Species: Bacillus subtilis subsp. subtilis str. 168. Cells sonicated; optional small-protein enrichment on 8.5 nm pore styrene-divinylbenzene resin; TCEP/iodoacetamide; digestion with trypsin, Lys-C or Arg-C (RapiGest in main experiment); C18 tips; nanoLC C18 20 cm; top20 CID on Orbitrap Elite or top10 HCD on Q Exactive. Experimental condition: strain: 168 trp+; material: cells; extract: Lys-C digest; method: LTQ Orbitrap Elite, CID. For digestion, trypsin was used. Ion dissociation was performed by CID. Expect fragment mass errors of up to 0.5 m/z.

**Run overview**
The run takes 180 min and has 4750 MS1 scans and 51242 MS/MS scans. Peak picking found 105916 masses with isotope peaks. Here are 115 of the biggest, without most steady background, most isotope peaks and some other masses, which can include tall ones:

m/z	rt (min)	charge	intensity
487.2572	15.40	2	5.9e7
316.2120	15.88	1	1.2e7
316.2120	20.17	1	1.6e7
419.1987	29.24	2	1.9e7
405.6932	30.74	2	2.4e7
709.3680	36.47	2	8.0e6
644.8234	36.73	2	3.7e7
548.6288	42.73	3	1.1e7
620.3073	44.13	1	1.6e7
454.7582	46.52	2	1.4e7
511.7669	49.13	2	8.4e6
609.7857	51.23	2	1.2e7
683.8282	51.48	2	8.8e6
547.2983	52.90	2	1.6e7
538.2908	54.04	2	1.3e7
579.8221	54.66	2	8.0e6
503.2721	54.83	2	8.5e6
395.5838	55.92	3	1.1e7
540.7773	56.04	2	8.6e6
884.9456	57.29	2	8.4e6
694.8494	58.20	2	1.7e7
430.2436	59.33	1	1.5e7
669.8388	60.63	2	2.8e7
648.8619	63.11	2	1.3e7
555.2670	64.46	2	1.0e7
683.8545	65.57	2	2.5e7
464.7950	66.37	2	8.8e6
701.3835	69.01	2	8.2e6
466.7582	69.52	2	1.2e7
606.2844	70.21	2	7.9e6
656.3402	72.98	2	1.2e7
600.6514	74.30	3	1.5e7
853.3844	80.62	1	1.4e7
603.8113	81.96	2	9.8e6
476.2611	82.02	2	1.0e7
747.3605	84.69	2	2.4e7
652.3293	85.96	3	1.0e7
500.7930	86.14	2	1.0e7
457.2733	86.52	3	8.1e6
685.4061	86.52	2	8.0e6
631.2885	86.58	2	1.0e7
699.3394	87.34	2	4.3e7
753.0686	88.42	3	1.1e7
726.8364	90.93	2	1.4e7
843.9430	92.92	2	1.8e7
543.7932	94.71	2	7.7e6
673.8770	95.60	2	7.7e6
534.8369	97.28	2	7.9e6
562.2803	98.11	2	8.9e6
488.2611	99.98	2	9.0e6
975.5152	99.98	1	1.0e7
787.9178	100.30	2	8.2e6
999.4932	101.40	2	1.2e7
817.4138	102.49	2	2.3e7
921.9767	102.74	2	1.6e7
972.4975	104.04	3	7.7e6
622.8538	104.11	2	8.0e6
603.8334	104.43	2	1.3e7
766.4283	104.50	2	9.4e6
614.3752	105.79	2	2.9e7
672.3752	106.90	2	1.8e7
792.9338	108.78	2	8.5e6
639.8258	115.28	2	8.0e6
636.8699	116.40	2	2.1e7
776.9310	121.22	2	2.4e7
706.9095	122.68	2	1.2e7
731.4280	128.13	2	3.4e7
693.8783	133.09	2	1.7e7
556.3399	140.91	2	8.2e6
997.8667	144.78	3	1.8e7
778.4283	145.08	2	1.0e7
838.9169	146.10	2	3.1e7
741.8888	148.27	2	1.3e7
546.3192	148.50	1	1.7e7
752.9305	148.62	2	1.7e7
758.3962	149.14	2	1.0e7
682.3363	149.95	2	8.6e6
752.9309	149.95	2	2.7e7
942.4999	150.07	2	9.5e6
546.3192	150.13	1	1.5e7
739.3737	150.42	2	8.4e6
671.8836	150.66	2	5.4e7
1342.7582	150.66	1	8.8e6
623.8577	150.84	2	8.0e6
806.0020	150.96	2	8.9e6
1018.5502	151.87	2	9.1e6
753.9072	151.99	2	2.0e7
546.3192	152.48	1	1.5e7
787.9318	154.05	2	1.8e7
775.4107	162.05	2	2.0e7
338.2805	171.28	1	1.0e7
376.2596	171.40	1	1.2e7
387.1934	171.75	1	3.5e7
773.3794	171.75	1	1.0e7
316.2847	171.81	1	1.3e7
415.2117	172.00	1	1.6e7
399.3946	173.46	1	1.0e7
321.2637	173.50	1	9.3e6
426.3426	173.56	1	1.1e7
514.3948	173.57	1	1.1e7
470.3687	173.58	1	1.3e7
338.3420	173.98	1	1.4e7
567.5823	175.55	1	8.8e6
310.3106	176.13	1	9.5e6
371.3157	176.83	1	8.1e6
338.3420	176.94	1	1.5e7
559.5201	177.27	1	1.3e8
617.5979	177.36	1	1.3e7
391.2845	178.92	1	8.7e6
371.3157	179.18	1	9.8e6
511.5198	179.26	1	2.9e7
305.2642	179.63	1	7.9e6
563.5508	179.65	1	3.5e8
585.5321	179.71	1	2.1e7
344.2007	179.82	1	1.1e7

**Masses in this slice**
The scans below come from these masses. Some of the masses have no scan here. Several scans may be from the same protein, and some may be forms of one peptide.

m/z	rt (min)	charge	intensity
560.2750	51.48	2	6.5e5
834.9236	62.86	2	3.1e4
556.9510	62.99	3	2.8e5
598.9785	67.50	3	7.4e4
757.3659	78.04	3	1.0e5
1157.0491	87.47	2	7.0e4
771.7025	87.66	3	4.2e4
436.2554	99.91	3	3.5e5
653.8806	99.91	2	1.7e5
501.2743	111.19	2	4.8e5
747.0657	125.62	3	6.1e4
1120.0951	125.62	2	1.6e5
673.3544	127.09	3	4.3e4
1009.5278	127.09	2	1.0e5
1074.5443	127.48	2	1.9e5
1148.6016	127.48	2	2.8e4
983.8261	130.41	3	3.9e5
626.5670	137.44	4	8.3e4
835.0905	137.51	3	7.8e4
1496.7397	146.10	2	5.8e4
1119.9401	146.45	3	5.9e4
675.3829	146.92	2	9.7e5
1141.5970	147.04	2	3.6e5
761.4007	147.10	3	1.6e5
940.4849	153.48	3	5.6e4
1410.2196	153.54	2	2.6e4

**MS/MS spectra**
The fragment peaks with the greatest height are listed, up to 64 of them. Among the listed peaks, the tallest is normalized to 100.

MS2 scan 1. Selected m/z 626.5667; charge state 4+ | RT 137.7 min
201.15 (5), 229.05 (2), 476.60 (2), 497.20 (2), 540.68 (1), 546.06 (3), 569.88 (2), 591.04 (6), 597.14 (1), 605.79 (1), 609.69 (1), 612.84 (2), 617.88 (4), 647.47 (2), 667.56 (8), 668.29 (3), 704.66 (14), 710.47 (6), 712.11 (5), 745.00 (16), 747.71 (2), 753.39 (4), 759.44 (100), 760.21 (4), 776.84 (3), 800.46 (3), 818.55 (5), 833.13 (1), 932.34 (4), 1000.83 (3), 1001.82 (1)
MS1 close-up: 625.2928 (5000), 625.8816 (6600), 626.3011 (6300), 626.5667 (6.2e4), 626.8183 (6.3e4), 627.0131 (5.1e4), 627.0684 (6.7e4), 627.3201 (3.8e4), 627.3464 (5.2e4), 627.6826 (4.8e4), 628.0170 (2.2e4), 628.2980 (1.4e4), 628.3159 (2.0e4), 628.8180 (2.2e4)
Peptide call: DLFQHPTIEELTQYVERAEGK, probability 0.99
Source protein: Surfactin synthase subunit 2 (srfAB, Q04747) (or a close relative)
Annotated peaks: 759.44 y19^3+ | 704.66 b12-17^2+ or y18-17^3+ | 667.56 y17^3+ | 591.04 y10^2+ | 712.11 y12^2+ | 201.15 a2 | 932.34 y16^2+ | 1000.83 y17^2+ | 229.05 b2 | 647.47 y11^2+

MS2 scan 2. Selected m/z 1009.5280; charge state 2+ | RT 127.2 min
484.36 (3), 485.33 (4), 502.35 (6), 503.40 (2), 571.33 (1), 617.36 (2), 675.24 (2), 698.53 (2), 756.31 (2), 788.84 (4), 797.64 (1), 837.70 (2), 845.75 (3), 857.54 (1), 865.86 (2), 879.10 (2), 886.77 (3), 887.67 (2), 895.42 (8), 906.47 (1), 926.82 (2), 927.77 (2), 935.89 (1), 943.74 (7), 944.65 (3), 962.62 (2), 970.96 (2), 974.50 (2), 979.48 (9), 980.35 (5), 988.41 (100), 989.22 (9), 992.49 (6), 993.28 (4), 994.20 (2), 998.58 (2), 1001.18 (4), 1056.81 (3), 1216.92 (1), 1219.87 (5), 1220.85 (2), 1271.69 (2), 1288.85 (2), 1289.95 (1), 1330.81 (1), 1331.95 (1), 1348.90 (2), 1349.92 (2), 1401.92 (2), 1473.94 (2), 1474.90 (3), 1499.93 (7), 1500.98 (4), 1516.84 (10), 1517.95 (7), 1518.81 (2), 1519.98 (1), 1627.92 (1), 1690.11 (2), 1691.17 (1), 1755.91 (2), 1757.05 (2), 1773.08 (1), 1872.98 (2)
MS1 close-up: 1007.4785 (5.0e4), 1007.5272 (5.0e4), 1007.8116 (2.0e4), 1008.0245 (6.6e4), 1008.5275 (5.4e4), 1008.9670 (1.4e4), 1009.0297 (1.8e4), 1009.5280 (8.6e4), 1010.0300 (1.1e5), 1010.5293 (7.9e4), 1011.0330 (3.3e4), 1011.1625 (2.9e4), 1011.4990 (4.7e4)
Peptide call: [Carbamyl]-WVNGGIEYIGRIDQQVK, probability 0.90
Source protein: Surfactin synthase subunit 2 (srfAB, Q04747)
Annotated peaks: 1516.84 b13 | 895.42 y16^2+ | 943.74 y8 | 1517.95 b13 iso1 | 1499.93 b13-17 | 502.35 y4 | 1219.87 y10 | 788.84 y14^2+ | 485.33 y4-17 | 886.77 y7 | 484.36 y4-18 | 845.75 y15^2+ | 1056.81 y9 | 675.24 y11^2+ | 1348.90 y11 | 1690.11 y15 | 1220.85 y10 iso1 | 503.40 y4 iso1 | 887.67 y7 iso1 | 1691.17 y15 iso1

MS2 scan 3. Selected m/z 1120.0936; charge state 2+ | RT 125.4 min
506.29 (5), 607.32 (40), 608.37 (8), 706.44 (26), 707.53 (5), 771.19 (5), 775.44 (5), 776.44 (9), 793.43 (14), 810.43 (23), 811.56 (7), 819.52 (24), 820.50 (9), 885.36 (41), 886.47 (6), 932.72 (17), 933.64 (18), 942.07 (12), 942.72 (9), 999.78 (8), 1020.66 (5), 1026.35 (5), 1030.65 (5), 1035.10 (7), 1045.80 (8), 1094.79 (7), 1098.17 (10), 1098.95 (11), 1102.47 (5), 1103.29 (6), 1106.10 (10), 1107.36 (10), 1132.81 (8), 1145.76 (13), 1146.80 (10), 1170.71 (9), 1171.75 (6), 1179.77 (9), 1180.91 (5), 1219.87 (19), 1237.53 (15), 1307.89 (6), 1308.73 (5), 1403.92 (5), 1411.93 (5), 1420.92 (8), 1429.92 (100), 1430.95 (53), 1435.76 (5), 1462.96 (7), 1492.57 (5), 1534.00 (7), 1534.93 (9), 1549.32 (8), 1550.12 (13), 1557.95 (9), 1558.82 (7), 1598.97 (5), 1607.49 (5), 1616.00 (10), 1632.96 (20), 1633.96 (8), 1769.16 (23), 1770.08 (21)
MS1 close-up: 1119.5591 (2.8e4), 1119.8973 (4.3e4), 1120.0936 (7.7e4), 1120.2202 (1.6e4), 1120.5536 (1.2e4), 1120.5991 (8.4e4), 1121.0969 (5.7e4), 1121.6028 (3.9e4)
Peptide call: AVADNPNQPLSSLLLVTETEK, probability 0.99
Source protein: Surfactin synthase subunit 2 (srfAB, Q04747)
Annotated peaks: 1429.92 y13 | 1430.95 y13 iso1 | 885.36 y16^2+ | 607.32 y5 | 706.44 y6 | 819.52 y7 | 810.43 b8 | 1769.16 y16 | 1770.08 y16 iso1 | 1632.96 b16 | 1219.87 y11 | 932.72 y8 | 793.43 b8-17 | 942.07 y17^2+ | 1616.00 b16-17 | 1557.95 y14 | 820.50 y7 iso1 | 608.37 y5 iso1 | 999.78 y18^2+ | 1633.96 b16 iso1 | 1132.81 y10 | 1045.80 y9 | 1420.92 b14 | 1534.00 b15 | 1035.10 y19^2+ | 811.56 b8 iso1 | 1558.82 y14 iso1 | 1307.89 b13 | 707.53 y6 iso1 | 1403.92 b14-17 | 506.29 y4 | 1411.93 y13-18 | 1020.66 b10 | 1308.73 b13 iso1

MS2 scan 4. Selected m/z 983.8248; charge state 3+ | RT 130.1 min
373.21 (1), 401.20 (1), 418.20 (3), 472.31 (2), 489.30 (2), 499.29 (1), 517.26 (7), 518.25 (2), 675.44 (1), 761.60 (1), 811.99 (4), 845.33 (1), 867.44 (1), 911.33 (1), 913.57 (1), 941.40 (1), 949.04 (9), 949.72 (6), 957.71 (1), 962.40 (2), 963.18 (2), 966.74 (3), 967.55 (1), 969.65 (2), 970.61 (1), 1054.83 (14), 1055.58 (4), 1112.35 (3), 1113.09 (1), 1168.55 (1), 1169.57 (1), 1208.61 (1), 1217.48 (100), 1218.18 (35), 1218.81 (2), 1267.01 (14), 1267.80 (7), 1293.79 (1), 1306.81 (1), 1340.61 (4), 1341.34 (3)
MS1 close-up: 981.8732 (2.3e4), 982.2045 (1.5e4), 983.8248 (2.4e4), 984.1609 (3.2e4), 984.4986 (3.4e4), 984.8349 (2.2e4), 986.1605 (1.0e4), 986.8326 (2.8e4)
Peptide call: AGAAFVPIDPDYPDQRIEYILQDSGAK, probability 0.90
Source protein: Surfactin synthase subunit 2 (srfAB, Q04747) (or a close relative)
Annotated peaks: 1217.48 b12 or y21^2+ | 1054.83 y18^2+ | 1267.01 y22^2+ | 517.26 b6 | 1340.61 y23^2+ | 811.99 y21^3+ | 418.20 b5 | 1112.35 y19^2+ | 489.30 a6 | 518.25 b6 iso1

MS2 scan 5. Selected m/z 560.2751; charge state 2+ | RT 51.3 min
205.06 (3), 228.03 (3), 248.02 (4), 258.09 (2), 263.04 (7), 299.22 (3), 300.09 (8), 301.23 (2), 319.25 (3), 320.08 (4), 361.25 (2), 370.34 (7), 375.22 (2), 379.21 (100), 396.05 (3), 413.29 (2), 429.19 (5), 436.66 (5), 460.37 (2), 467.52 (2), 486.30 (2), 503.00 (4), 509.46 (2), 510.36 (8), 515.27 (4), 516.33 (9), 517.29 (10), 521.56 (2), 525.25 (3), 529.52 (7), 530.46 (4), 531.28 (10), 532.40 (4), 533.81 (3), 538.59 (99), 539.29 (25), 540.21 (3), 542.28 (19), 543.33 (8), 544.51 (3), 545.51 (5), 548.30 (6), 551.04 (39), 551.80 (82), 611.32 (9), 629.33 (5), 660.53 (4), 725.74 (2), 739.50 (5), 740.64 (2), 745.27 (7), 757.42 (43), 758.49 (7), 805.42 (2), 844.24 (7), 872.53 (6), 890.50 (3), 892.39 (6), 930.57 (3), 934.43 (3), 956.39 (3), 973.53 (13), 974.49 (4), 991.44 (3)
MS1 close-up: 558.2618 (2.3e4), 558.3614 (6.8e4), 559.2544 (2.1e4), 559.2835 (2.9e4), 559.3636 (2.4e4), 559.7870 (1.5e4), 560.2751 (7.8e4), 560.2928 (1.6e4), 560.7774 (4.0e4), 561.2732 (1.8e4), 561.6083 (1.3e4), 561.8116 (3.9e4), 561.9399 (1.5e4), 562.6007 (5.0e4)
Peptide call: [Carbamyl]-GFDPERVEK, probability 0.90
Source protein: Surfactin synthase subunit 2 (srfAB, Q04747) (or a close relative)
Annotated peaks: 379.21 y6^2+ | 757.42 y6 | 551.04 precursor-18^2+ | 973.53 b8 | 531.28 y4 | 510.36 y8^2+ | 758.49 y6 iso1 | 844.24 b7 | 745.27 b6 | 872.53 y7 | 532.40 y4 iso1 | 974.49 b8 iso1 | 248.02 b2 | 956.39 b8-17 | 375.22 y3 | 258.09 y2-18

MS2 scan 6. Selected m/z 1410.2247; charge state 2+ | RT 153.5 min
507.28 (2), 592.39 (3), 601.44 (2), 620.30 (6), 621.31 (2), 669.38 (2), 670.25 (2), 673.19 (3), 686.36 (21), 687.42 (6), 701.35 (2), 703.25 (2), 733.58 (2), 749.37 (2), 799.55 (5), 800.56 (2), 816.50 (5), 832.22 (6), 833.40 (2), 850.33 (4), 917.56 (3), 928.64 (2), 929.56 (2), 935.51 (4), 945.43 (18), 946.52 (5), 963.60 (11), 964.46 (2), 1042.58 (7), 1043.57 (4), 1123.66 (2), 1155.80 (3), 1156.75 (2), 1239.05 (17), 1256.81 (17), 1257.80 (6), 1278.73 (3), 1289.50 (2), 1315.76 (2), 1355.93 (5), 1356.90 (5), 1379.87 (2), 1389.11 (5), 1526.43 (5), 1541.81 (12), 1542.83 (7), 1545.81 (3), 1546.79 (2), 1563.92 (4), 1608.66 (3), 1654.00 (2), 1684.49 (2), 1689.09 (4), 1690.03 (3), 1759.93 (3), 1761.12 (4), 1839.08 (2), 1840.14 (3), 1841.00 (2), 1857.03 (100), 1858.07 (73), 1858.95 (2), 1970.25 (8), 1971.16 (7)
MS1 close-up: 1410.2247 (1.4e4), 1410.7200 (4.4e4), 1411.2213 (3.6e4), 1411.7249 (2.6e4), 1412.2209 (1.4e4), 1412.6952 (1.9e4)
Peptide call: ETLPDYMIPAFWVTLNELPVTANGK, probability 0.99
Source protein: Surfactin synthase subunit 2 (srfAB, Q04747) (or a close relative)
Annotated peaks: 1857.03 y17 | 1858.07 y17 iso1 | 686.36 y7 | 945.43 b8-18 | 1256.81 y12 | 1239.05 y22^2+ | 1541.81 y14 | 963.60 b8 | 1970.25 y18 | 1971.16 y18 iso1 | 1542.83 y14 iso1 | 1257.80 y12 iso1 | 687.42 y7 iso1 | 1355.93 y13 | 946.52 b8-18 iso1 | 1356.90 y13 iso1 | 799.55 y8 | 850.33 b7 | 1689.09 y15 | 1563.92 b13 | 935.51 a8 | 1840.14 y17-17 | 1690.03 y15 iso1 | 1545.81 b13-18 | 1155.80 y11 | 1278.73 b11 | 701.35 b6-18 | 1841.00 y17-17 iso1 | 964.46 b8 iso1 | 1546.79 b13-18 iso1 | 1156.75 y11 iso1 | 928.64 y9 | 1839.08 y17-18 | 800.56 y8 iso1

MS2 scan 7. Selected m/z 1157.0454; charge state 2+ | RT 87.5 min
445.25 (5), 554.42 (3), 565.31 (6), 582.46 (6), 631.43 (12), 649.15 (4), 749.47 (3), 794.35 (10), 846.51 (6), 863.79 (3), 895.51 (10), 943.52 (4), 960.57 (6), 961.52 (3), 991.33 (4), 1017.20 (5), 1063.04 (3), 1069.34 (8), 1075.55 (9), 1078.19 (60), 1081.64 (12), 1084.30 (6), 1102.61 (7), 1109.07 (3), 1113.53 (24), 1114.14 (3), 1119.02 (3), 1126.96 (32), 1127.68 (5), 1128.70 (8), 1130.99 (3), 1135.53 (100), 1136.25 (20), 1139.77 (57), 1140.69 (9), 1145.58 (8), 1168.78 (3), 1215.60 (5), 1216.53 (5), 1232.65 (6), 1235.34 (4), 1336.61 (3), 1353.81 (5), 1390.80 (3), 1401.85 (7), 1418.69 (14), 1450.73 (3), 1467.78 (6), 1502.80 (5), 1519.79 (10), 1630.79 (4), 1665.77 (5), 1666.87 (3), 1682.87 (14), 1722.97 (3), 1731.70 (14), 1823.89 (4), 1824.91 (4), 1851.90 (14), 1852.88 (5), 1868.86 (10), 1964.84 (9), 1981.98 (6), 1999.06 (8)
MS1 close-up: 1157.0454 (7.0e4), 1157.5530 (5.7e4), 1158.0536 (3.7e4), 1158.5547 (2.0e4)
Peptide call: [Carbamyl]-DRPAVTYNGQSWTYGELNAK, probability 0.85; else none of these, probability 0.15
Source protein: Surfactin synthase subunit 2 (srfAB, Q04747) (or a close relative)
Annotated peaks: 1078.19 y19^2+ | 1731.70 y15 | 1682.87 b14 | 1418.69 b12 | 1851.90 b16-17 | 631.43 y6 | 1081.64 y9 | 1519.79 b13 | 895.51 y8 | 1868.86 b16 | 794.35 y7 | 1964.84 b17-17 | 1128.70 b10-17 | 1069.34 y19-18^2+ | 1999.06 y18 | 1145.58 b10 | 582.46 b5 | 960.57 b8 | 565.31 b5-17 | 1232.65 b11 | 846.51 b7 | 1467.78 y13 | 445.25 y4 | 1502.80 b13-17 | 1852.88 b16-17 iso1 | 1353.81 y12 | 1127.68 b10-18 | 1665.77 b14-17 | 1215.60 b11-17 | 943.52 b8-17 | 1630.79 y14 | 554.42 a5 | 1450.73 y13-17 | 1666.87 b14-17 iso1 | 961.52 b8 iso1 | 1336.61 y12-17

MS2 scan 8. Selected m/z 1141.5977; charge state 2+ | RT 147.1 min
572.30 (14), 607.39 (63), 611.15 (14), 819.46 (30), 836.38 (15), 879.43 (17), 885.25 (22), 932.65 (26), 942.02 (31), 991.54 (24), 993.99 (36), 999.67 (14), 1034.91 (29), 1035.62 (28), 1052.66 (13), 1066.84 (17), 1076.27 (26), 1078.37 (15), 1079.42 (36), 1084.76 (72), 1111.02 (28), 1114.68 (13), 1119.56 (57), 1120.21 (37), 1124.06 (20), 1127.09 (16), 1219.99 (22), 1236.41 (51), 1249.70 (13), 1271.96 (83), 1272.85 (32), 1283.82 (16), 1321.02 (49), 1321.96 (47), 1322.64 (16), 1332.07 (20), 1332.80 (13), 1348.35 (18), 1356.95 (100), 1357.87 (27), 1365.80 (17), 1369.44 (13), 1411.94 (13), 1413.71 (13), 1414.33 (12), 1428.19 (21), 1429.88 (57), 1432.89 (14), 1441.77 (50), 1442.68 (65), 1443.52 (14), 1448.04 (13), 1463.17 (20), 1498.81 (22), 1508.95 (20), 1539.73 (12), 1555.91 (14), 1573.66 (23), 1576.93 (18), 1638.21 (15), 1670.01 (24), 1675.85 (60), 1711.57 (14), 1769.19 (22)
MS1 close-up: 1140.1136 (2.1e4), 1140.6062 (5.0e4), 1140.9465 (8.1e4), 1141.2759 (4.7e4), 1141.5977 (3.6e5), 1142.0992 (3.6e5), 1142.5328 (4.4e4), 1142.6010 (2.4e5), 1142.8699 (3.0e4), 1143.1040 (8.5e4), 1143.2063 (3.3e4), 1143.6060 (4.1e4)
Relative to scan 3, the neutral mass is about 43.01 Da heavier. Shared peaks include that scan's y5, y7, y8, y13, y16^2+, y17^2+ and y18^2+. Moved by the same mass: scan 3's b15 to 1576.93, b16 to 1675.85.
Peptide call: [Carbamyl]-AVADNPNQPLSSLLLVTETEK, probability 0.90
Source protein: Surfactin synthase subunit 2 (srfAB, Q04747)
Annotated peaks: 1084.76 y20^2+ | 607.39 y5 | 1675.85 b16 | 1429.88 y13 | 942.02 y17^2+ | 819.46 y7 | 932.65 y8 | 885.25 y16^2+ | 1576.93 b15 | 836.38 b8-17 | 999.67 y18^2+ | 1114.68 y10-18 | 1332.80 y12

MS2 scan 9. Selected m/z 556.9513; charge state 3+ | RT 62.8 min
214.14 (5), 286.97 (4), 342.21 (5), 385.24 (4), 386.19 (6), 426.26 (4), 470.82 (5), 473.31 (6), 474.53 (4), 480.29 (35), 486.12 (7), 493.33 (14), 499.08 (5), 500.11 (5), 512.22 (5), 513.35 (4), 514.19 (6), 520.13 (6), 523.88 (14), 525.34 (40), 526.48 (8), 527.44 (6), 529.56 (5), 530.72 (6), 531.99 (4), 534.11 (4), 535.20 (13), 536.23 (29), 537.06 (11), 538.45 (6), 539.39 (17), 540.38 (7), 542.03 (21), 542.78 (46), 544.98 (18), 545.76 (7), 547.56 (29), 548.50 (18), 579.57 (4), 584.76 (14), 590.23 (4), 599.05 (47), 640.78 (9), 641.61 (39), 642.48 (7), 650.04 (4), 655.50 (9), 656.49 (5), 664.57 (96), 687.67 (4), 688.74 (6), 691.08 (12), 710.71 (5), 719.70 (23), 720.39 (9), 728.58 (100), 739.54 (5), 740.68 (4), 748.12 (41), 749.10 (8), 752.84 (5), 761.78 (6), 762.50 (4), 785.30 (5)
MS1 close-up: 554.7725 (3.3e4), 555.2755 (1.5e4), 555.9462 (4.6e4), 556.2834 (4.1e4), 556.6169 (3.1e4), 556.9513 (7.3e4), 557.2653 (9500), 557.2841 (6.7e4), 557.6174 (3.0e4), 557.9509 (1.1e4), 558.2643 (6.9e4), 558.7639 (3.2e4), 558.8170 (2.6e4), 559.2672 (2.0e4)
Peptide call: [Carbamyl]-GIQMASRLNQHGWK, probability 0.70; else none of these, probability 0.30
Source protein: Surfactin synthase subunit 2 (srfAB, Q04747) (or a close relative), if the peptide is right
Annotated peaks: 728.58 y12^2+ | 664.57 y11^2+ | 599.05 y10^2+ | 523.88 y13^3+ | 655.50 y5 or y11-18^2+ | 640.78 b11^2+ | 473.31 b4 | 342.21 b3 | 214.14 b2

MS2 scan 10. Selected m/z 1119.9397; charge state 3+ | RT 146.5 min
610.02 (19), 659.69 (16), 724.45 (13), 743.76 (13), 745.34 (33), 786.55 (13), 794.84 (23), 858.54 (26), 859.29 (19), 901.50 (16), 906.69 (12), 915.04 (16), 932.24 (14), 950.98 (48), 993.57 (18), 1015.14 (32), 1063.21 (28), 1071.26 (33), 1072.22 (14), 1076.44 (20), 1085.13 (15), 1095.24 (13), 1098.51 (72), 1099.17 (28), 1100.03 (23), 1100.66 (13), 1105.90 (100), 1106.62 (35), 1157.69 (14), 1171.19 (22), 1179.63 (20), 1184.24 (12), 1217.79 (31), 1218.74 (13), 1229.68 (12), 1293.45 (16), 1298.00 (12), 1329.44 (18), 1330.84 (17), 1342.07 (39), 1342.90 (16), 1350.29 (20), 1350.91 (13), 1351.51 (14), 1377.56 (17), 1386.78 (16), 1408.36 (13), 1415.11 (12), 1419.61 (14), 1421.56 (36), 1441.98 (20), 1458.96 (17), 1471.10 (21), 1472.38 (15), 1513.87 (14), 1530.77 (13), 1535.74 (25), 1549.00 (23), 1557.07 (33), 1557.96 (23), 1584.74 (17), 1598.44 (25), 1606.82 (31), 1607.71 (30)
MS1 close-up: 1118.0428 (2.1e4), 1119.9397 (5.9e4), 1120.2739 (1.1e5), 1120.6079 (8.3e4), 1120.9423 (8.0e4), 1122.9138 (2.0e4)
Peptide call: [Carbamyl]-VRGYRIELSEIEVQLAQLSEVQDAAVTAVK, probability 0.35; else none of these, probability 0.65
Source protein: Surfactin synthase subunit 2 (srfAB, Q04747) (or a close relative), if the peptide is right
Annotated peaks: 1105.90 b19-18^2+ | 950.98 b16^2+ | 1342.07 y25^2+ | 1421.56 b25^2+ | 745.34 b12^2+ | 1071.26 b18^2+ | 1557.07 b28^2+ | 1606.82 b29^2+ | 1217.79 y12 | 858.54 b14^2+ | 1471.10 b26^2+ | 1350.29 b23^2+ | 1458.96 y14 | 1330.84 y13 | 915.04 b15^2+ | 1218.74 y12 iso1 | 1100.66 b9-17 | 1530.77 y28^2+ | 1229.68 b10-17

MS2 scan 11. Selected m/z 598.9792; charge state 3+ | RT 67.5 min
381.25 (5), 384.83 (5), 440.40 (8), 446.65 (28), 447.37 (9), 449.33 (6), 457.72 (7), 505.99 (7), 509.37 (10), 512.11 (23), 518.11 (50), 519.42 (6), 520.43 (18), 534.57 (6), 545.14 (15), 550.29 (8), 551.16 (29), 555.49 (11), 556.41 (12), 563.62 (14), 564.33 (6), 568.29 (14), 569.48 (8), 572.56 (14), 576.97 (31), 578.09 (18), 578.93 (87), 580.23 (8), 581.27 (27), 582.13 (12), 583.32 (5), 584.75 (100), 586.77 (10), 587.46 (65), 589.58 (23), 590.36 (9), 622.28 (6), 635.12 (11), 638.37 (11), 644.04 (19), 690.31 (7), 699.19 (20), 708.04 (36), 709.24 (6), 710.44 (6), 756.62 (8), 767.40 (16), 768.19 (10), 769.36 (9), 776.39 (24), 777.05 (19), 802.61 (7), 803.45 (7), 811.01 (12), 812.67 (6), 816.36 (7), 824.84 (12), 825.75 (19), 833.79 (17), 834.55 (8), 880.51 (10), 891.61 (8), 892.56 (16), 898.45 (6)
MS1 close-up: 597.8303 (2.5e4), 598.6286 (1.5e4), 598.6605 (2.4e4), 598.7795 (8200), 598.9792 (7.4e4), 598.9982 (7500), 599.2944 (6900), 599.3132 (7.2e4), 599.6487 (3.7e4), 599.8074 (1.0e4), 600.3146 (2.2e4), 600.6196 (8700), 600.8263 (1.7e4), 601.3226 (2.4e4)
Peptide call: [Carbamyl]-TVHQLFEETVQRHK, probability 0.80; else none of these, probability 0.20
Source protein: Surfactin synthase subunit 2 (srfAB, Q04747), if the peptide is right
Annotated peaks: 587.46 y9^2+ | 518.11 y12^3+ | 708.04 y11^2+ | 776.39 y12^2+ | 644.04 y10^2+ | 568.29 y4 | 824.84 b13^2+ | 509.37 b4 | 550.29 y4-18 or b13^3+ | 440.40 y3 or y7-18^2+ | 756.62 b12^2+ | 622.28 b5 | 449.33 y7^2+ | 898.45 b7 | 384.83 y6^2+ | 381.25 b3

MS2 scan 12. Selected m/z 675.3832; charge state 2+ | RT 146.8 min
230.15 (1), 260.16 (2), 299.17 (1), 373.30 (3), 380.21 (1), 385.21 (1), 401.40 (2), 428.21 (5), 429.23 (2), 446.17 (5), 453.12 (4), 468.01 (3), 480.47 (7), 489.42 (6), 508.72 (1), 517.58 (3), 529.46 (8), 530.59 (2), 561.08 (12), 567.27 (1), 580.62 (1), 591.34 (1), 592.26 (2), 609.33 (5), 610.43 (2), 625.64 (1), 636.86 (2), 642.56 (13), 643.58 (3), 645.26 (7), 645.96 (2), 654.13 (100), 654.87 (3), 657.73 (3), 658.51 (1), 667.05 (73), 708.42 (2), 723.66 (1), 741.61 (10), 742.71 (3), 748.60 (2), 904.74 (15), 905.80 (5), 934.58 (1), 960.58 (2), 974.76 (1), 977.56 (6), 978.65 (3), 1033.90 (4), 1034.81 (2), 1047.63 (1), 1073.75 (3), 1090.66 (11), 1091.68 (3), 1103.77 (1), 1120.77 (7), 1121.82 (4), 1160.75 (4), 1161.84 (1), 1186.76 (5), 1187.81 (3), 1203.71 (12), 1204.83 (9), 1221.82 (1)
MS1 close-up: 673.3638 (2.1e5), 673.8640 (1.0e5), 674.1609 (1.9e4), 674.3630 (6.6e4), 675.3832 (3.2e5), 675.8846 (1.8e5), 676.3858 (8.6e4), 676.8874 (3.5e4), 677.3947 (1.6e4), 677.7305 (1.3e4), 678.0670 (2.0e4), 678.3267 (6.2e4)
Peptide call: [Carbamyl]-WSEYVLRLLK, probability 0.90
Source protein: Surfactin synthase subunit 2 (srfAB, Q04747)
Annotated peaks: 904.74 y7 | 642.56 y5 | 1203.71 b9 | 561.08 y9^2+ | 1090.66 b8 | 741.61 y6 | 1204.83 b9 iso1 | 529.46 y4 | 1120.77 y9 | 977.56 b7 | 905.80 y7 iso1 | 428.21 b3-18 | 1186.76 b9-17 | 446.17 b3 | 609.33 b4 | 1121.82 y9 iso1 | 453.12 y7^2+ | 1091.68 b8 iso1 | 742.71 y6 iso1 | 1073.75 b8-17 | 643.58 y5 iso1 | 517.58 y8^2+ | 373.30 y3 | 978.65 b7 iso1 | 1187.81 b9-17 iso1 | 260.16 y2 | 610.43 b4 iso1 | 708.42 b5 | 530.59 y4 iso1 | 429.23 b3-18 iso1

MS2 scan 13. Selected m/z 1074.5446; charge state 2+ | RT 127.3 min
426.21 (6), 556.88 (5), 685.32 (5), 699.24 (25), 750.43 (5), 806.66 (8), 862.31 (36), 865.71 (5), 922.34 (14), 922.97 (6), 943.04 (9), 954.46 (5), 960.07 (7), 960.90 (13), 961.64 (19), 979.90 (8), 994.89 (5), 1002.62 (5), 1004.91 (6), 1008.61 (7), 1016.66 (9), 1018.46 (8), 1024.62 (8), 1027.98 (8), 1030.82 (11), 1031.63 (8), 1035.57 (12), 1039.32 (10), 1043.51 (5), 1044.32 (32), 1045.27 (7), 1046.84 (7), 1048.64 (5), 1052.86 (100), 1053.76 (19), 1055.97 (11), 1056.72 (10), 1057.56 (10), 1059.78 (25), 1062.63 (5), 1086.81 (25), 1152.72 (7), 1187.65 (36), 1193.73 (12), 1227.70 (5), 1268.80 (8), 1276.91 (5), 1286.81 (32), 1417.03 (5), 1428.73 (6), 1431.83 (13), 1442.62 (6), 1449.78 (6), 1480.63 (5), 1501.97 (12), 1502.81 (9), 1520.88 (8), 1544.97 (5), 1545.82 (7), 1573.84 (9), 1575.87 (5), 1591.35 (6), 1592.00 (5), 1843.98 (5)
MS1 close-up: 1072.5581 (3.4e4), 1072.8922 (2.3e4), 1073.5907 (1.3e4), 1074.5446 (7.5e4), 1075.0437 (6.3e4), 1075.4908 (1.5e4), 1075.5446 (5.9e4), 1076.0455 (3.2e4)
Peptide call: [Carbamyl]-GGNTAIAAYVTPETADIEALK, probability 0.40; else none of these, probability 0.60
Source protein: Surfactin synthase subunit 2 (srfAB, Q04747), if the peptide is right
Annotated peaks: 862.31 b9 | 1187.65 y11 | 1286.81 y12 | 1086.81 y10 | 699.24 b8 | 961.64 b10 | 1431.83 y13-18 | 1573.84 y15-18 | 1520.88 y14 | 1024.62 y20^2+ | 1268.80 y12-18 | 426.21 b5-18 | 1449.78 y13 | 1442.62 b15-18 | 1592.00 y15 | 1575.87 b16 | 1062.63 b11

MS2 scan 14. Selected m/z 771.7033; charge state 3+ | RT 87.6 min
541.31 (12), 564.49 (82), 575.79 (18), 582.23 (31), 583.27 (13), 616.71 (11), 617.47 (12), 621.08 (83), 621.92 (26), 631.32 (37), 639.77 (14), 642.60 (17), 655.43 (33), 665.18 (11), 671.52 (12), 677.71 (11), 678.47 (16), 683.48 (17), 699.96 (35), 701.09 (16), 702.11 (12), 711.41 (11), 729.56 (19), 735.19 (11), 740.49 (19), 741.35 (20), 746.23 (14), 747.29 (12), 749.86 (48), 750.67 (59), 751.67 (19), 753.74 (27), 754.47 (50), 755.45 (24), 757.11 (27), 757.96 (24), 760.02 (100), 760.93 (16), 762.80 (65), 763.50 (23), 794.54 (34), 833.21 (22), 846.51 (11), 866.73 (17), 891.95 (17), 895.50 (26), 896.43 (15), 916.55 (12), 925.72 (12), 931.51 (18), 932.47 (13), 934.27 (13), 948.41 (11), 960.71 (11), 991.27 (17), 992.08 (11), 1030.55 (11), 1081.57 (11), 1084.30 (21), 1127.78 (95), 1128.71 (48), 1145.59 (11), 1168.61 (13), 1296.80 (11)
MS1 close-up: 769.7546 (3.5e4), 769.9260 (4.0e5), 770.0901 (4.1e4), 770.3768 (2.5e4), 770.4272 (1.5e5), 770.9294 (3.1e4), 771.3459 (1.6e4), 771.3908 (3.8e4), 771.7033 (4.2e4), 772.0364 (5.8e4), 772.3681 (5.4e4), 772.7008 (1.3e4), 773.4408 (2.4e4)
Same neutral mass as scan 7, at another charge and at about the same time. The peaks in common include that scan's b5, b7, b10, y6, y7, y8 and y9.
Peptide call: [Carbamyl]-DRPAVTYNGQSWTYGELNAK, probability 0.80; else none of these, probability 0.20
Source protein: Surfactin synthase subunit 2 (srfAB, Q04747) (or a close relative), if the peptide is right
Annotated peaks: 631.32 y6 | 794.54 y7 | 582.23 b5 | 895.50 y8 | 1084.30 b19^2+ | 683.48 b6 | 866.73 y15^2+ | 896.43 y8 iso1 | 583.27 b5 iso1 | 1168.61 y10 | 846.51 b7 | 1081.57 y9 | 1296.80 y11 | 677.71 y12^2+ | 1145.59 b10 | 616.71 b11^2+

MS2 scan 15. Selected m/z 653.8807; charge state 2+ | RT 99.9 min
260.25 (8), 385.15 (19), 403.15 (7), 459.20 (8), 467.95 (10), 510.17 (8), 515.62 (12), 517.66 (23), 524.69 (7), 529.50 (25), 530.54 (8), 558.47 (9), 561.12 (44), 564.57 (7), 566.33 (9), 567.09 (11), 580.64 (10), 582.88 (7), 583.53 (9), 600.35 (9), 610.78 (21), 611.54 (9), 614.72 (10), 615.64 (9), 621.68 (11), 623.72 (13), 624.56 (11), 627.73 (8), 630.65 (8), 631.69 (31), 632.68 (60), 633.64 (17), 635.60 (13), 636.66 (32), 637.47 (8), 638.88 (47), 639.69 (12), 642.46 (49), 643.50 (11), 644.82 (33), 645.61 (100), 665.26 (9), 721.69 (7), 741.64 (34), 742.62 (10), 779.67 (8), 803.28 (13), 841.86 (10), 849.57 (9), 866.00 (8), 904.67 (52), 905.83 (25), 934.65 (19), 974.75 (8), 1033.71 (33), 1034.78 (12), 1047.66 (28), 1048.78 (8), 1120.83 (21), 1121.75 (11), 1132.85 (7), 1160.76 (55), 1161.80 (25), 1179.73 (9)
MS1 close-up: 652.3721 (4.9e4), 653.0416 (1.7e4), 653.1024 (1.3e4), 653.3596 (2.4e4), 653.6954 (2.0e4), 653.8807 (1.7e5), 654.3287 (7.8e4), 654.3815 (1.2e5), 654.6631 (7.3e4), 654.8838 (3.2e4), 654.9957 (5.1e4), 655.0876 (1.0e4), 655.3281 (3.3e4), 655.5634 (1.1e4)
Against scan 12, the neutral mass is about 43.00 Da lighter. The peaks in common include scan 12's y2, y4, y5, y6, y7, y8^2+, y9 and y9^2+. Moved by the same mass: that scan's b3 to 403.15, b4 to 566.33, b5 to 665.26, b7 to 934.65, b8 to 1047.66.
Peptide call: WSEYVLRLLK, probability 0.99
Source protein: Surfactin synthase subunit 2 (srfAB, Q04747)
Annotated peaks: 1160.76 b9 | 904.67 y7 | 642.46 y5 | 561.12 y9^2+ | 741.64 y6 | 644.82 precursor-18^2+ | 1033.71 y8 | 1047.66 b8 | 1161.80 b9 iso1 | 905.83 y7 iso1 | 529.50 y4 | 517.66 y8^2+ | 1120.83 y9 | 934.65 b7 | 385.15 b3-18 | 1034.78 y8 iso1 | 1121.75 y9 iso1 | 643.50 y5 iso1 | 742.62 y6 iso1 | 467.95 b7^2+ | 566.33 b4 | 665.26 b5 | 530.54 y4 iso1 | 1048.78 b8 iso1 | 260.25 y2 | 403.15 b3 | 1132.85 a9

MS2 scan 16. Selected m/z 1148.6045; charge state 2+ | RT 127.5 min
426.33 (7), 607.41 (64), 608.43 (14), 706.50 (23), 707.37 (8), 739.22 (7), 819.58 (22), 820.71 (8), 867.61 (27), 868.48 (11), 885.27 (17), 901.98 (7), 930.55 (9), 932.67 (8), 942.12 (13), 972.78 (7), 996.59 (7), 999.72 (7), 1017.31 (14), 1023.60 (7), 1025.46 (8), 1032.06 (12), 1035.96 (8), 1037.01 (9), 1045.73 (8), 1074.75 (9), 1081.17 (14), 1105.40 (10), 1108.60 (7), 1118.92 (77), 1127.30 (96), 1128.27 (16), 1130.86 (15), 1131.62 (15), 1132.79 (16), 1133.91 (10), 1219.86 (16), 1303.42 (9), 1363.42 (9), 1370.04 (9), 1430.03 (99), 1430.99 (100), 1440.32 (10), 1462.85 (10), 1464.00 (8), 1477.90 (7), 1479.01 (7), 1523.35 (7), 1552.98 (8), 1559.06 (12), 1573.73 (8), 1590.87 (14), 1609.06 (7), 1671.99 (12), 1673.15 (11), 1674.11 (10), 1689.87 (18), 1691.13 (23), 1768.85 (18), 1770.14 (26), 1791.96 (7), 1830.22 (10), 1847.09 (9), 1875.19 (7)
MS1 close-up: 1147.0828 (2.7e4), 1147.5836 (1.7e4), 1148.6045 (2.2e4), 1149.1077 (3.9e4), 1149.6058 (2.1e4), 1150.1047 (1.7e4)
Against scan 3, the neutral mass is about 57.02 Da heavier. Shared peaks include scan 3's y9, y10, y11, y13, y16, y16^2+, y17^2+ and y18^2+. Moved by the same mass: that scan's b8 to 867.61, b14 to 1477.90, b15 to 1590.87, b16 to 1689.87.
Peptide call: [Carbamidomethyl]-AVADNPNQPLSSLLLVTETEK, probability 0.70; else none of these, probability 0.30
Source protein: Surfactin synthase subunit 2 (srfAB, Q04747), if the peptide is right
Annotated peaks: 1430.99 y13 iso1 | 1430.03 y13 | 607.41 y5 | 867.61 b8 | 706.50 y6 | 819.58 y7 | 1689.87 b16 | 1768.85 y16 | 885.27 y16^2+ | 1219.86 y11 | 1132.79 y10 | 1590.87 b15 | 942.12 y17^2+ | 1671.99 y15 | 1673.15 y15 iso1 | 868.48 b8 iso1 | 1133.91 y10 iso1 | 1045.73 y9 | 707.37 y6 iso1 | 932.67 y8 | 820.71 y7 iso1 | 1479.01 b14 iso1 | 999.72 y18^2+ | 739.22 b7 | 1477.90 b14

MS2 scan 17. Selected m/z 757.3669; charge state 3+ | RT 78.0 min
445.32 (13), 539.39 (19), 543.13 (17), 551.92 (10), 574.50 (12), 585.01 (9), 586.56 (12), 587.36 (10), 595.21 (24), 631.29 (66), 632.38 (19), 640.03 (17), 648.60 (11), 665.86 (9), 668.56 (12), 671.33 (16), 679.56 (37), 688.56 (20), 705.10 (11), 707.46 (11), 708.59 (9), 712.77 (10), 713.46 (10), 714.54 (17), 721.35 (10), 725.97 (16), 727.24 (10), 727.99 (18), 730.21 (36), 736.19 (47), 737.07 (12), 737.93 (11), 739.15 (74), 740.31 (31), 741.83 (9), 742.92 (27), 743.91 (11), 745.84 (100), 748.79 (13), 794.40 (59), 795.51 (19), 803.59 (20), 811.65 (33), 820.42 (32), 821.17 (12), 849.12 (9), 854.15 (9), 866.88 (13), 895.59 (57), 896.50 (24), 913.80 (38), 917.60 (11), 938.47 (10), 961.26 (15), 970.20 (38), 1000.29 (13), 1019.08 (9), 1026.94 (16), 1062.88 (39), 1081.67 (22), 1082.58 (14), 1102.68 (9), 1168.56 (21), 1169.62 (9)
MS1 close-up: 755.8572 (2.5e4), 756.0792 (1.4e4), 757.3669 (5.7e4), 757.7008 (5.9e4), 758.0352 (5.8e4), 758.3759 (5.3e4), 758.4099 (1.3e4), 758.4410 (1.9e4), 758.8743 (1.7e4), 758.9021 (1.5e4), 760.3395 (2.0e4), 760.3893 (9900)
Compared with scan 7, the neutral mass is about 43.00 Da lighter. The peaks in common include scan 7's y4, y6, y7, y8 and y9. Moved by the same mass: scan 7's b5 to 539.39, b7 to 803.59, b8 to 917.60, b10 to 1102.68.
Peptide call: DRPAVTYNGQSWTYGELNAK, probability 0.99
Source protein: Surfactin synthase subunit 2 (srfAB, Q04747) (or a close relative)
Annotated peaks: 739.15 b13^2+ | 631.29 y6 | 794.40 y7 | 895.59 y8 | 1062.88 b19^2+ | 913.80 b16^2+ | 970.20 b17^2+ | 679.56 b12-18^2+ | 811.65 b14-18^2+ | 820.42 b14^2+ | 896.50 y8 iso1 | 1081.67 y9 | 1168.56 y10 | 688.56 b12^2+ | 803.59 b7 | 539.39 b5 | 632.38 y6 iso1 | 795.51 y7 iso1 | 1082.58 y9 iso1 | 866.88 y15^2+ | 445.32 y4 | 1000.29 y18^2+ | 574.50 y5 | 917.60 b8 | 551.92 b10^2+ | 585.01 y10^2+ | 849.12 b15^2+ | 1169.62 y10 iso1 | 1102.68 b10

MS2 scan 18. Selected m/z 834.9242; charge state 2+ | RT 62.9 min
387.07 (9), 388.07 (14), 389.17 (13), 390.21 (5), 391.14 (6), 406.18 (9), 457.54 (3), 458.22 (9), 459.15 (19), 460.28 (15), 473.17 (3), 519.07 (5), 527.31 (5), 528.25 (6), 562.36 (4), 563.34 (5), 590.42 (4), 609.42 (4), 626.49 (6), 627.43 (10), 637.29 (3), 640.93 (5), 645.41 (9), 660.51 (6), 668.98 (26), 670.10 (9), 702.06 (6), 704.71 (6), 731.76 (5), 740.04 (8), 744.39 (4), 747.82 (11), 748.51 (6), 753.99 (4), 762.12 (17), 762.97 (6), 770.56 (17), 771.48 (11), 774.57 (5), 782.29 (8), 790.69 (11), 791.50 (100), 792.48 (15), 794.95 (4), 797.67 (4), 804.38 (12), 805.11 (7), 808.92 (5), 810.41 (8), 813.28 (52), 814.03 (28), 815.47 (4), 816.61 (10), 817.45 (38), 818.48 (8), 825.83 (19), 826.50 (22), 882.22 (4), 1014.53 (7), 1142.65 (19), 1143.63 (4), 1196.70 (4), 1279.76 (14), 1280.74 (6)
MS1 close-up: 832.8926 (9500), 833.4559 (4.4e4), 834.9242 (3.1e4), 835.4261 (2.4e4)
Peptide call: [Carbamyl]-GIQMASRLNQHGWK, probability 0.75; else none of these, probability 0.25
Source protein: Surfactin synthase subunit 2 (srfAB, Q04747) (or a close relative), if the peptide is right
Annotated peaks: 668.98 b12^2+ | 825.83 precursor-18^2+ | 1142.65 b10 | 762.12 b13^2+ | 1279.76 b11 | 1014.53 b9 | 1280.74 b11 iso1 | 1143.63 b10 iso1 | 1196.70 y10 | 473.17 b4 | 637.29 y5-18

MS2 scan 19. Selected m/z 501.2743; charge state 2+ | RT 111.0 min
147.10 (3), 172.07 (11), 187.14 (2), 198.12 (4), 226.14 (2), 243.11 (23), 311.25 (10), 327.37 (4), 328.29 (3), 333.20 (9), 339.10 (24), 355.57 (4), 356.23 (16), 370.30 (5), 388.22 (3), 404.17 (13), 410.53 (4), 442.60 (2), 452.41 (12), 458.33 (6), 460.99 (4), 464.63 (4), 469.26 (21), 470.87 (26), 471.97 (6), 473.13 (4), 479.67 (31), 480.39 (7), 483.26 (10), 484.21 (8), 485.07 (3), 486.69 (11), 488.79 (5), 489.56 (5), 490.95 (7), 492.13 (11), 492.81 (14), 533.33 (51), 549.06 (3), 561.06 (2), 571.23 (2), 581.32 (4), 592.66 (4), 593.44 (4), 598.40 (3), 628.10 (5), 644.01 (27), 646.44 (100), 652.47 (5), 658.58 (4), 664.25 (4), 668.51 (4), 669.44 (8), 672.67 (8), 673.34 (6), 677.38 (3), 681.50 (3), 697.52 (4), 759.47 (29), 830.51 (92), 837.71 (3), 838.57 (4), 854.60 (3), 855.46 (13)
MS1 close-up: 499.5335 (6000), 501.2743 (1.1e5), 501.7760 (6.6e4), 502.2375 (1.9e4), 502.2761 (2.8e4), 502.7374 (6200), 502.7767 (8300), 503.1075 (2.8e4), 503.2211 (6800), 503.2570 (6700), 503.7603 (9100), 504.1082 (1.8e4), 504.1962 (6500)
Peptide call: [Carbamyl]-QALLEAWK, probability 0.85; else none of these, probability 0.15
Source protein: Surfactin synthase subunit 2 (srfAB, Q04747) (or a close relative)
Annotated peaks: 646.44 y5 | 830.51 y7 | 533.33 y4 | 759.47 y6 | 339.10 b3-17 | 243.11 b2 | 469.26 b4 | 356.23 b3 | 855.46 b7 | 404.17 y3 | 172.07 b1 | 492.13 precursor-18^2+ | 333.20 y2 | 669.44 b6 | 581.32 b5-17 | 598.40 b5 | 147.10 y1 | 226.14 b2-17

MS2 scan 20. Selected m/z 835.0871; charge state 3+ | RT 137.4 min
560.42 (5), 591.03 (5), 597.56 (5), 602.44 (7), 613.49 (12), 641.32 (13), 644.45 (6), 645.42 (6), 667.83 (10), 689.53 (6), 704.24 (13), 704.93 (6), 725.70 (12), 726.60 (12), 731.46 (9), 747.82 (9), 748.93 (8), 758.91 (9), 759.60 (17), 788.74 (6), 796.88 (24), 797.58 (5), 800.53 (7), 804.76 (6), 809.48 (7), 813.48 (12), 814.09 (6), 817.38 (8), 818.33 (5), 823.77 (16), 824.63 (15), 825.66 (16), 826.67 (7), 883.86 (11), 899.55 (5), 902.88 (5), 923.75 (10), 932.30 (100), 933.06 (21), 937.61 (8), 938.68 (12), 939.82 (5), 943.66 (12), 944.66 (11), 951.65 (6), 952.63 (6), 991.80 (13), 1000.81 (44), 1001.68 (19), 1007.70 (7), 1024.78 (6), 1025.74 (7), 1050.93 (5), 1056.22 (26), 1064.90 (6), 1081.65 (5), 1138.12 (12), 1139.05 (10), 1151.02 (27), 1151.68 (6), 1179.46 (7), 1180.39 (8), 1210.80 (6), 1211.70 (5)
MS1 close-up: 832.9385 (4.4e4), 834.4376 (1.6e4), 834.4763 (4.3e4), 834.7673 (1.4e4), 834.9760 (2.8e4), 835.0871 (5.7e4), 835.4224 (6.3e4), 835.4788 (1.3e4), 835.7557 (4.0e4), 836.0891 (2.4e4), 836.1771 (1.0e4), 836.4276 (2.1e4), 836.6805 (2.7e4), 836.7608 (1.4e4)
The same neutral mass as scan 1, at another charge and at about the same time. The peaks in common include that scan's y10^2+, y16^2+ and y17^2+.
Peptide call: DLFQHPTIEELTQYVERAEGK, probability 0.99
Source protein: Surfactin synthase subunit 2 (srfAB, Q04747) (or a close relative)
Annotated peaks: 932.30 y16^2+ | 1000.81 y17^2+ | 1151.02 b19^2+ | 796.88 y20^3+ | 641.32 b5 | 1138.12 y19^2+ | 883.86 y15^2+ | 951.65 y8 | 689.53 y6 | 591.03 y10^2+ | 1081.65 b9 | 560.42 y5

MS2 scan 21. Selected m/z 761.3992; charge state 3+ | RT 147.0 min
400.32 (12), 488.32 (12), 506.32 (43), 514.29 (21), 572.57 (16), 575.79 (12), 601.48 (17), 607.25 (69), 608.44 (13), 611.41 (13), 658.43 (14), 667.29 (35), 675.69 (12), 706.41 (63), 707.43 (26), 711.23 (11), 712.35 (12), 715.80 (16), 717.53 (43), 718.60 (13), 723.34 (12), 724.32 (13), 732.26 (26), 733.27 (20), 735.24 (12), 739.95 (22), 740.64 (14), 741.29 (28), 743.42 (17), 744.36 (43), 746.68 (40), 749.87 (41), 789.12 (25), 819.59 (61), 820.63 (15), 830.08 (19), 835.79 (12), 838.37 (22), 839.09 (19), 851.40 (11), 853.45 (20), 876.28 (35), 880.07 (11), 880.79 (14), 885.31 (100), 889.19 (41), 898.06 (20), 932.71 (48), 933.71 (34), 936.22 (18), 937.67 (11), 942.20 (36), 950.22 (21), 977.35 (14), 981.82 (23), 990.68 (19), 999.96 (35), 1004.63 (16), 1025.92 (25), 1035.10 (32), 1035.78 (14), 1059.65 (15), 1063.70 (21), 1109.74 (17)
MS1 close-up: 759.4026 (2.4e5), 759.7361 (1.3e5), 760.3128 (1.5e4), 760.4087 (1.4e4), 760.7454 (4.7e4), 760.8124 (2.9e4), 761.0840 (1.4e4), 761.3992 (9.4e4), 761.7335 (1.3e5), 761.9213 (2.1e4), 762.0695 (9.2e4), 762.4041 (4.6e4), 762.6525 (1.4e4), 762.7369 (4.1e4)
The same neutral mass as scan 8, in a different charge state and at about the same time. The peaks in common include that scan's y5, y7, y8, y16^2+, y17^2+ and y18^2+.
Peptide call: [Carbamyl]-AVADNPNQPLSSLLLVTETEK, probability 0.85; else none of these, probability 0.15
Source protein: Surfactin synthase subunit 2 (srfAB, Q04747)
Annotated peaks: 885.31 y16^2+ | 607.25 y5 | 706.41 y6 | 819.59 y7 | 932.71 y8 | 506.32 y4 | 889.19 b17^2+ | 942.20 y17^2+ | 667.29 y12^2+ | 999.96 y18^2+ | 933.71 y8 iso1 | 1035.10 y19^2+ | 707.43 y6 iso1 | 789.12 b15^2+ | 1063.70 b10 | 514.29 b5 | 853.45 b8 | 715.80 y13^2+ | 820.63 y7 iso1 | 611.41 b6 | 608.44 y5 iso1 | 488.32 y4-18 | 400.32 b4 | 575.79 b11^2+

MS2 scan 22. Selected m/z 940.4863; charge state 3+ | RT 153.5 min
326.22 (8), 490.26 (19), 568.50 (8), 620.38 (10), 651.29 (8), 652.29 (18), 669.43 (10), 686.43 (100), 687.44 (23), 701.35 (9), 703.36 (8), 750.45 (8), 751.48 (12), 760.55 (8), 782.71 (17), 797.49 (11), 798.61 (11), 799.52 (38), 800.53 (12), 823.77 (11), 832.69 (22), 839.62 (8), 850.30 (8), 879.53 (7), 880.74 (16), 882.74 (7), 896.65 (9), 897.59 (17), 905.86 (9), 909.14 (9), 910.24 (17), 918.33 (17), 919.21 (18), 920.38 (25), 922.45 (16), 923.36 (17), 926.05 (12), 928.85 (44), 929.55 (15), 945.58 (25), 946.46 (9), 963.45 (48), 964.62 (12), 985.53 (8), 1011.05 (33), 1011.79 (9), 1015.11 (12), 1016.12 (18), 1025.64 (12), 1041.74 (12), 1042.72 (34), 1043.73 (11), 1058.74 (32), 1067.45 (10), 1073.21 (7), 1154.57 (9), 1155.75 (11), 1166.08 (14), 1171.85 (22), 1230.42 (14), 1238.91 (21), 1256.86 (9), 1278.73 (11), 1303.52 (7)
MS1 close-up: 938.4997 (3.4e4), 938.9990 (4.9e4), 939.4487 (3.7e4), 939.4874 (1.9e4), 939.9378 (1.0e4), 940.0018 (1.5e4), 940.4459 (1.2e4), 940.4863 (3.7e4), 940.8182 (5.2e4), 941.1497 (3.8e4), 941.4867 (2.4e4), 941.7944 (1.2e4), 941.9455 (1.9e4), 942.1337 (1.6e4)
The same neutral mass as scan 6, at another charge and at about the same time. Recurring here: scan 6's b7, b8, b11, y7, y8, y11, y12 and y22^2+.
Peptide call: ETLPDYMIPAFWVTLNELPVTANGK, probability 0.99
Source protein: Surfactin synthase subunit 2 (srfAB, Q04747) (or a close relative)
Annotated peaks: 686.43 y7 | 963.45 b8 | 928.85 y17^2+ | 799.52 y8 | 1042.72 y10 | 1011.05 b17^2+ | 1058.74 b18-18^2+ | 687.44 y7 iso1 | 1238.91 y22^2+ | 490.26 y5 | 782.71 b13^2+ | 880.74 y16^2+ or b15-18^2+ | 800.53 y8 iso1 | 964.62 b8 iso1 | 1043.73 y10 iso1 | 1278.73 b11 | 1155.75 y11 | 669.43 y7-17 or y13-18^2+ | 1256.86 y12 | 701.35 b6-18 | 850.30 b7 | 326.22 b3-18 | 985.53 y18^2+

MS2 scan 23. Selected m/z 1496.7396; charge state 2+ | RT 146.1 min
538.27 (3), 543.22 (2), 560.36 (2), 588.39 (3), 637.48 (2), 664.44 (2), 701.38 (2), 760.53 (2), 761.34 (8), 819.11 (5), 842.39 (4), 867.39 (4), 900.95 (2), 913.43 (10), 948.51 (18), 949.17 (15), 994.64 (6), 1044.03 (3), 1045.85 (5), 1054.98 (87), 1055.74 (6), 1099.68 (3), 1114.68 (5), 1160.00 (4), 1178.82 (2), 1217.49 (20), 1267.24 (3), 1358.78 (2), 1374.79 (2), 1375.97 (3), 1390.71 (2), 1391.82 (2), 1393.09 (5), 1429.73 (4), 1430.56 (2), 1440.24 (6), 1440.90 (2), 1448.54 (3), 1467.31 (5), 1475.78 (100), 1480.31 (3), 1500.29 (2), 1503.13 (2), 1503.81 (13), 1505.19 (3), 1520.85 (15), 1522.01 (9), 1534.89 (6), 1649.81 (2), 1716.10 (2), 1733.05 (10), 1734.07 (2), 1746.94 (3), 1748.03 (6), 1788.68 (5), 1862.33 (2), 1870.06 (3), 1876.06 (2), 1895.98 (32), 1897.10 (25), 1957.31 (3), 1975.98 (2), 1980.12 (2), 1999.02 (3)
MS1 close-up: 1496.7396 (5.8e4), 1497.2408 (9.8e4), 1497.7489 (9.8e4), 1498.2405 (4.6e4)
Peptide call: [Carbamyl]-AGAAFVPIDPDYPDQRIEYILQDSGAK, probability 0.35; else none of these, probability 0.65
Source protein: Surfactin synthase subunit 2 (srfAB, Q04747) (or a close relative), if the peptide is right
Annotated peaks: 1054.98 y18^2+ | 1895.98 y16 | 1897.10 y16 iso1 | 1217.49 y21^2+ | 948.51 y16^2+ | 1520.85 y13 | 1503.81 y13-17 | 1733.05 y15 | 1522.01 y13 iso1 | 994.64 y9 | 1393.09 y12 | 1999.02 b18 | 1870.06 b17 | 588.39 y6-17 | 1734.07 y15 iso1 | 701.38 y7-17 | 1716.10 y15-17 | 560.36 b6 | 1374.79 y12-18

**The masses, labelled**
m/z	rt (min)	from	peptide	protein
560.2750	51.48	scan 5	[Carbamyl]-GFDPERVEK	srfAB (or a close relative)
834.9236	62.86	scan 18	[Carbamyl]-GIQMASRLNQHGWK (uncertain)	srfAB (or a close relative), if the peptide is right
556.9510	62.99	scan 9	[Carbamyl]-GIQMASRLNQHGWK (uncertain)	srfAB (or a close relative), if the peptide is right
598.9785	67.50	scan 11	[Carbamyl]-TVHQLFEETVQRHK (uncertain)	srfAB, if the peptide is right
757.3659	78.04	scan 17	DRPAVTYNGQSWTYGELNAK	srfAB (or a close relative)
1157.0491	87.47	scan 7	[Carbamyl]-DRPAVTYNGQSWTYGELNAK	srfAB (or a close relative)
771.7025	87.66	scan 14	[Carbamyl]-DRPAVTYNGQSWTYGELNAK (uncertain)	srfAB (or a close relative), if the peptide is right
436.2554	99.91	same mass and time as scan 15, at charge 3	WSEYVLRLLK	srfAB
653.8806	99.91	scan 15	WSEYVLRLLK	srfAB
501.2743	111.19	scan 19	[Carbamyl]-QALLEAWK	srfAB (or a close relative)
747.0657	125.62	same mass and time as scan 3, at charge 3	AVADNPNQPLSSLLLVTETEK	srfAB
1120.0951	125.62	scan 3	AVADNPNQPLSSLLLVTETEK	srfAB
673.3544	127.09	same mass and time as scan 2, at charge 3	[Carbamyl]-WVNGGIEYIGRIDQQVK	srfAB
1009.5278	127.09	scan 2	[Carbamyl]-WVNGGIEYIGRIDQQVK	srfAB
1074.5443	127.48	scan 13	[Carbamyl]-GGNTAIAAYVTPETADIEALK (only a guess)	srfAB, if the peptide is right
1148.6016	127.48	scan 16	[Carbamidomethyl]-AVADNPNQPLSSLLLVTETEK (uncertain)	srfAB, if the peptide is right
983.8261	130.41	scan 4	AGAAFVPIDPDYPDQRIEYILQDSGAK	srfAB (or a close relative)
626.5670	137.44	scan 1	DLFQHPTIEELTQYVERAEGK	srfAB (or a close relative)
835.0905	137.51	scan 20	DLFQHPTIEELTQYVERAEGK	srfAB (or a close relative)
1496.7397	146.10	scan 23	[Carbamyl]-AGAAFVPIDPDYPDQRIEYILQDSGAK (only a guess)	srfAB (or a close relative), if the peptide is right
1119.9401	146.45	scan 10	[Carbamyl]-VRGYRIELSEIEVQLAQLSEVQDAAVTAVK (only a guess)	srfAB (or a close relative), if the peptide is right
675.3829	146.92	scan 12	[Carbamyl]-WSEYVLRLLK	srfAB
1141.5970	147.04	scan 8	[Carbamyl]-AVADNPNQPLSSLLLVTETEK	srfAB
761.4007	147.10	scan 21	[Carbamyl]-AVADNPNQPLSSLLLVTETEK	srfAB
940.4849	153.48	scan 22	ETLPDYMIPAFWVTLNELPVTANGK	srfAB (or a close relative)
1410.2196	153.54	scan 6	ETLPDYMIPAFWVTLNELPVTANGK	srfAB (or a close relative)

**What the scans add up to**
- Scans 1, 2, 3, 4, 5, 6, 7, 8, 12, 15, 17, 19, 20, 21 and 22: 9 peptides of Surfactin synthase subunit 2 (srfAB, Q04747). These scans cover residues 2493-2531, 2556-2575, 2614-2640, 2916-2932, 2990-3014, 3090-3110 and 3152-3160 of its 3583 residues. 6 of the peptides could also come from a close relative. Scans 9, 10, 11, 13, 14, 16, 18 and 23 may belong here too.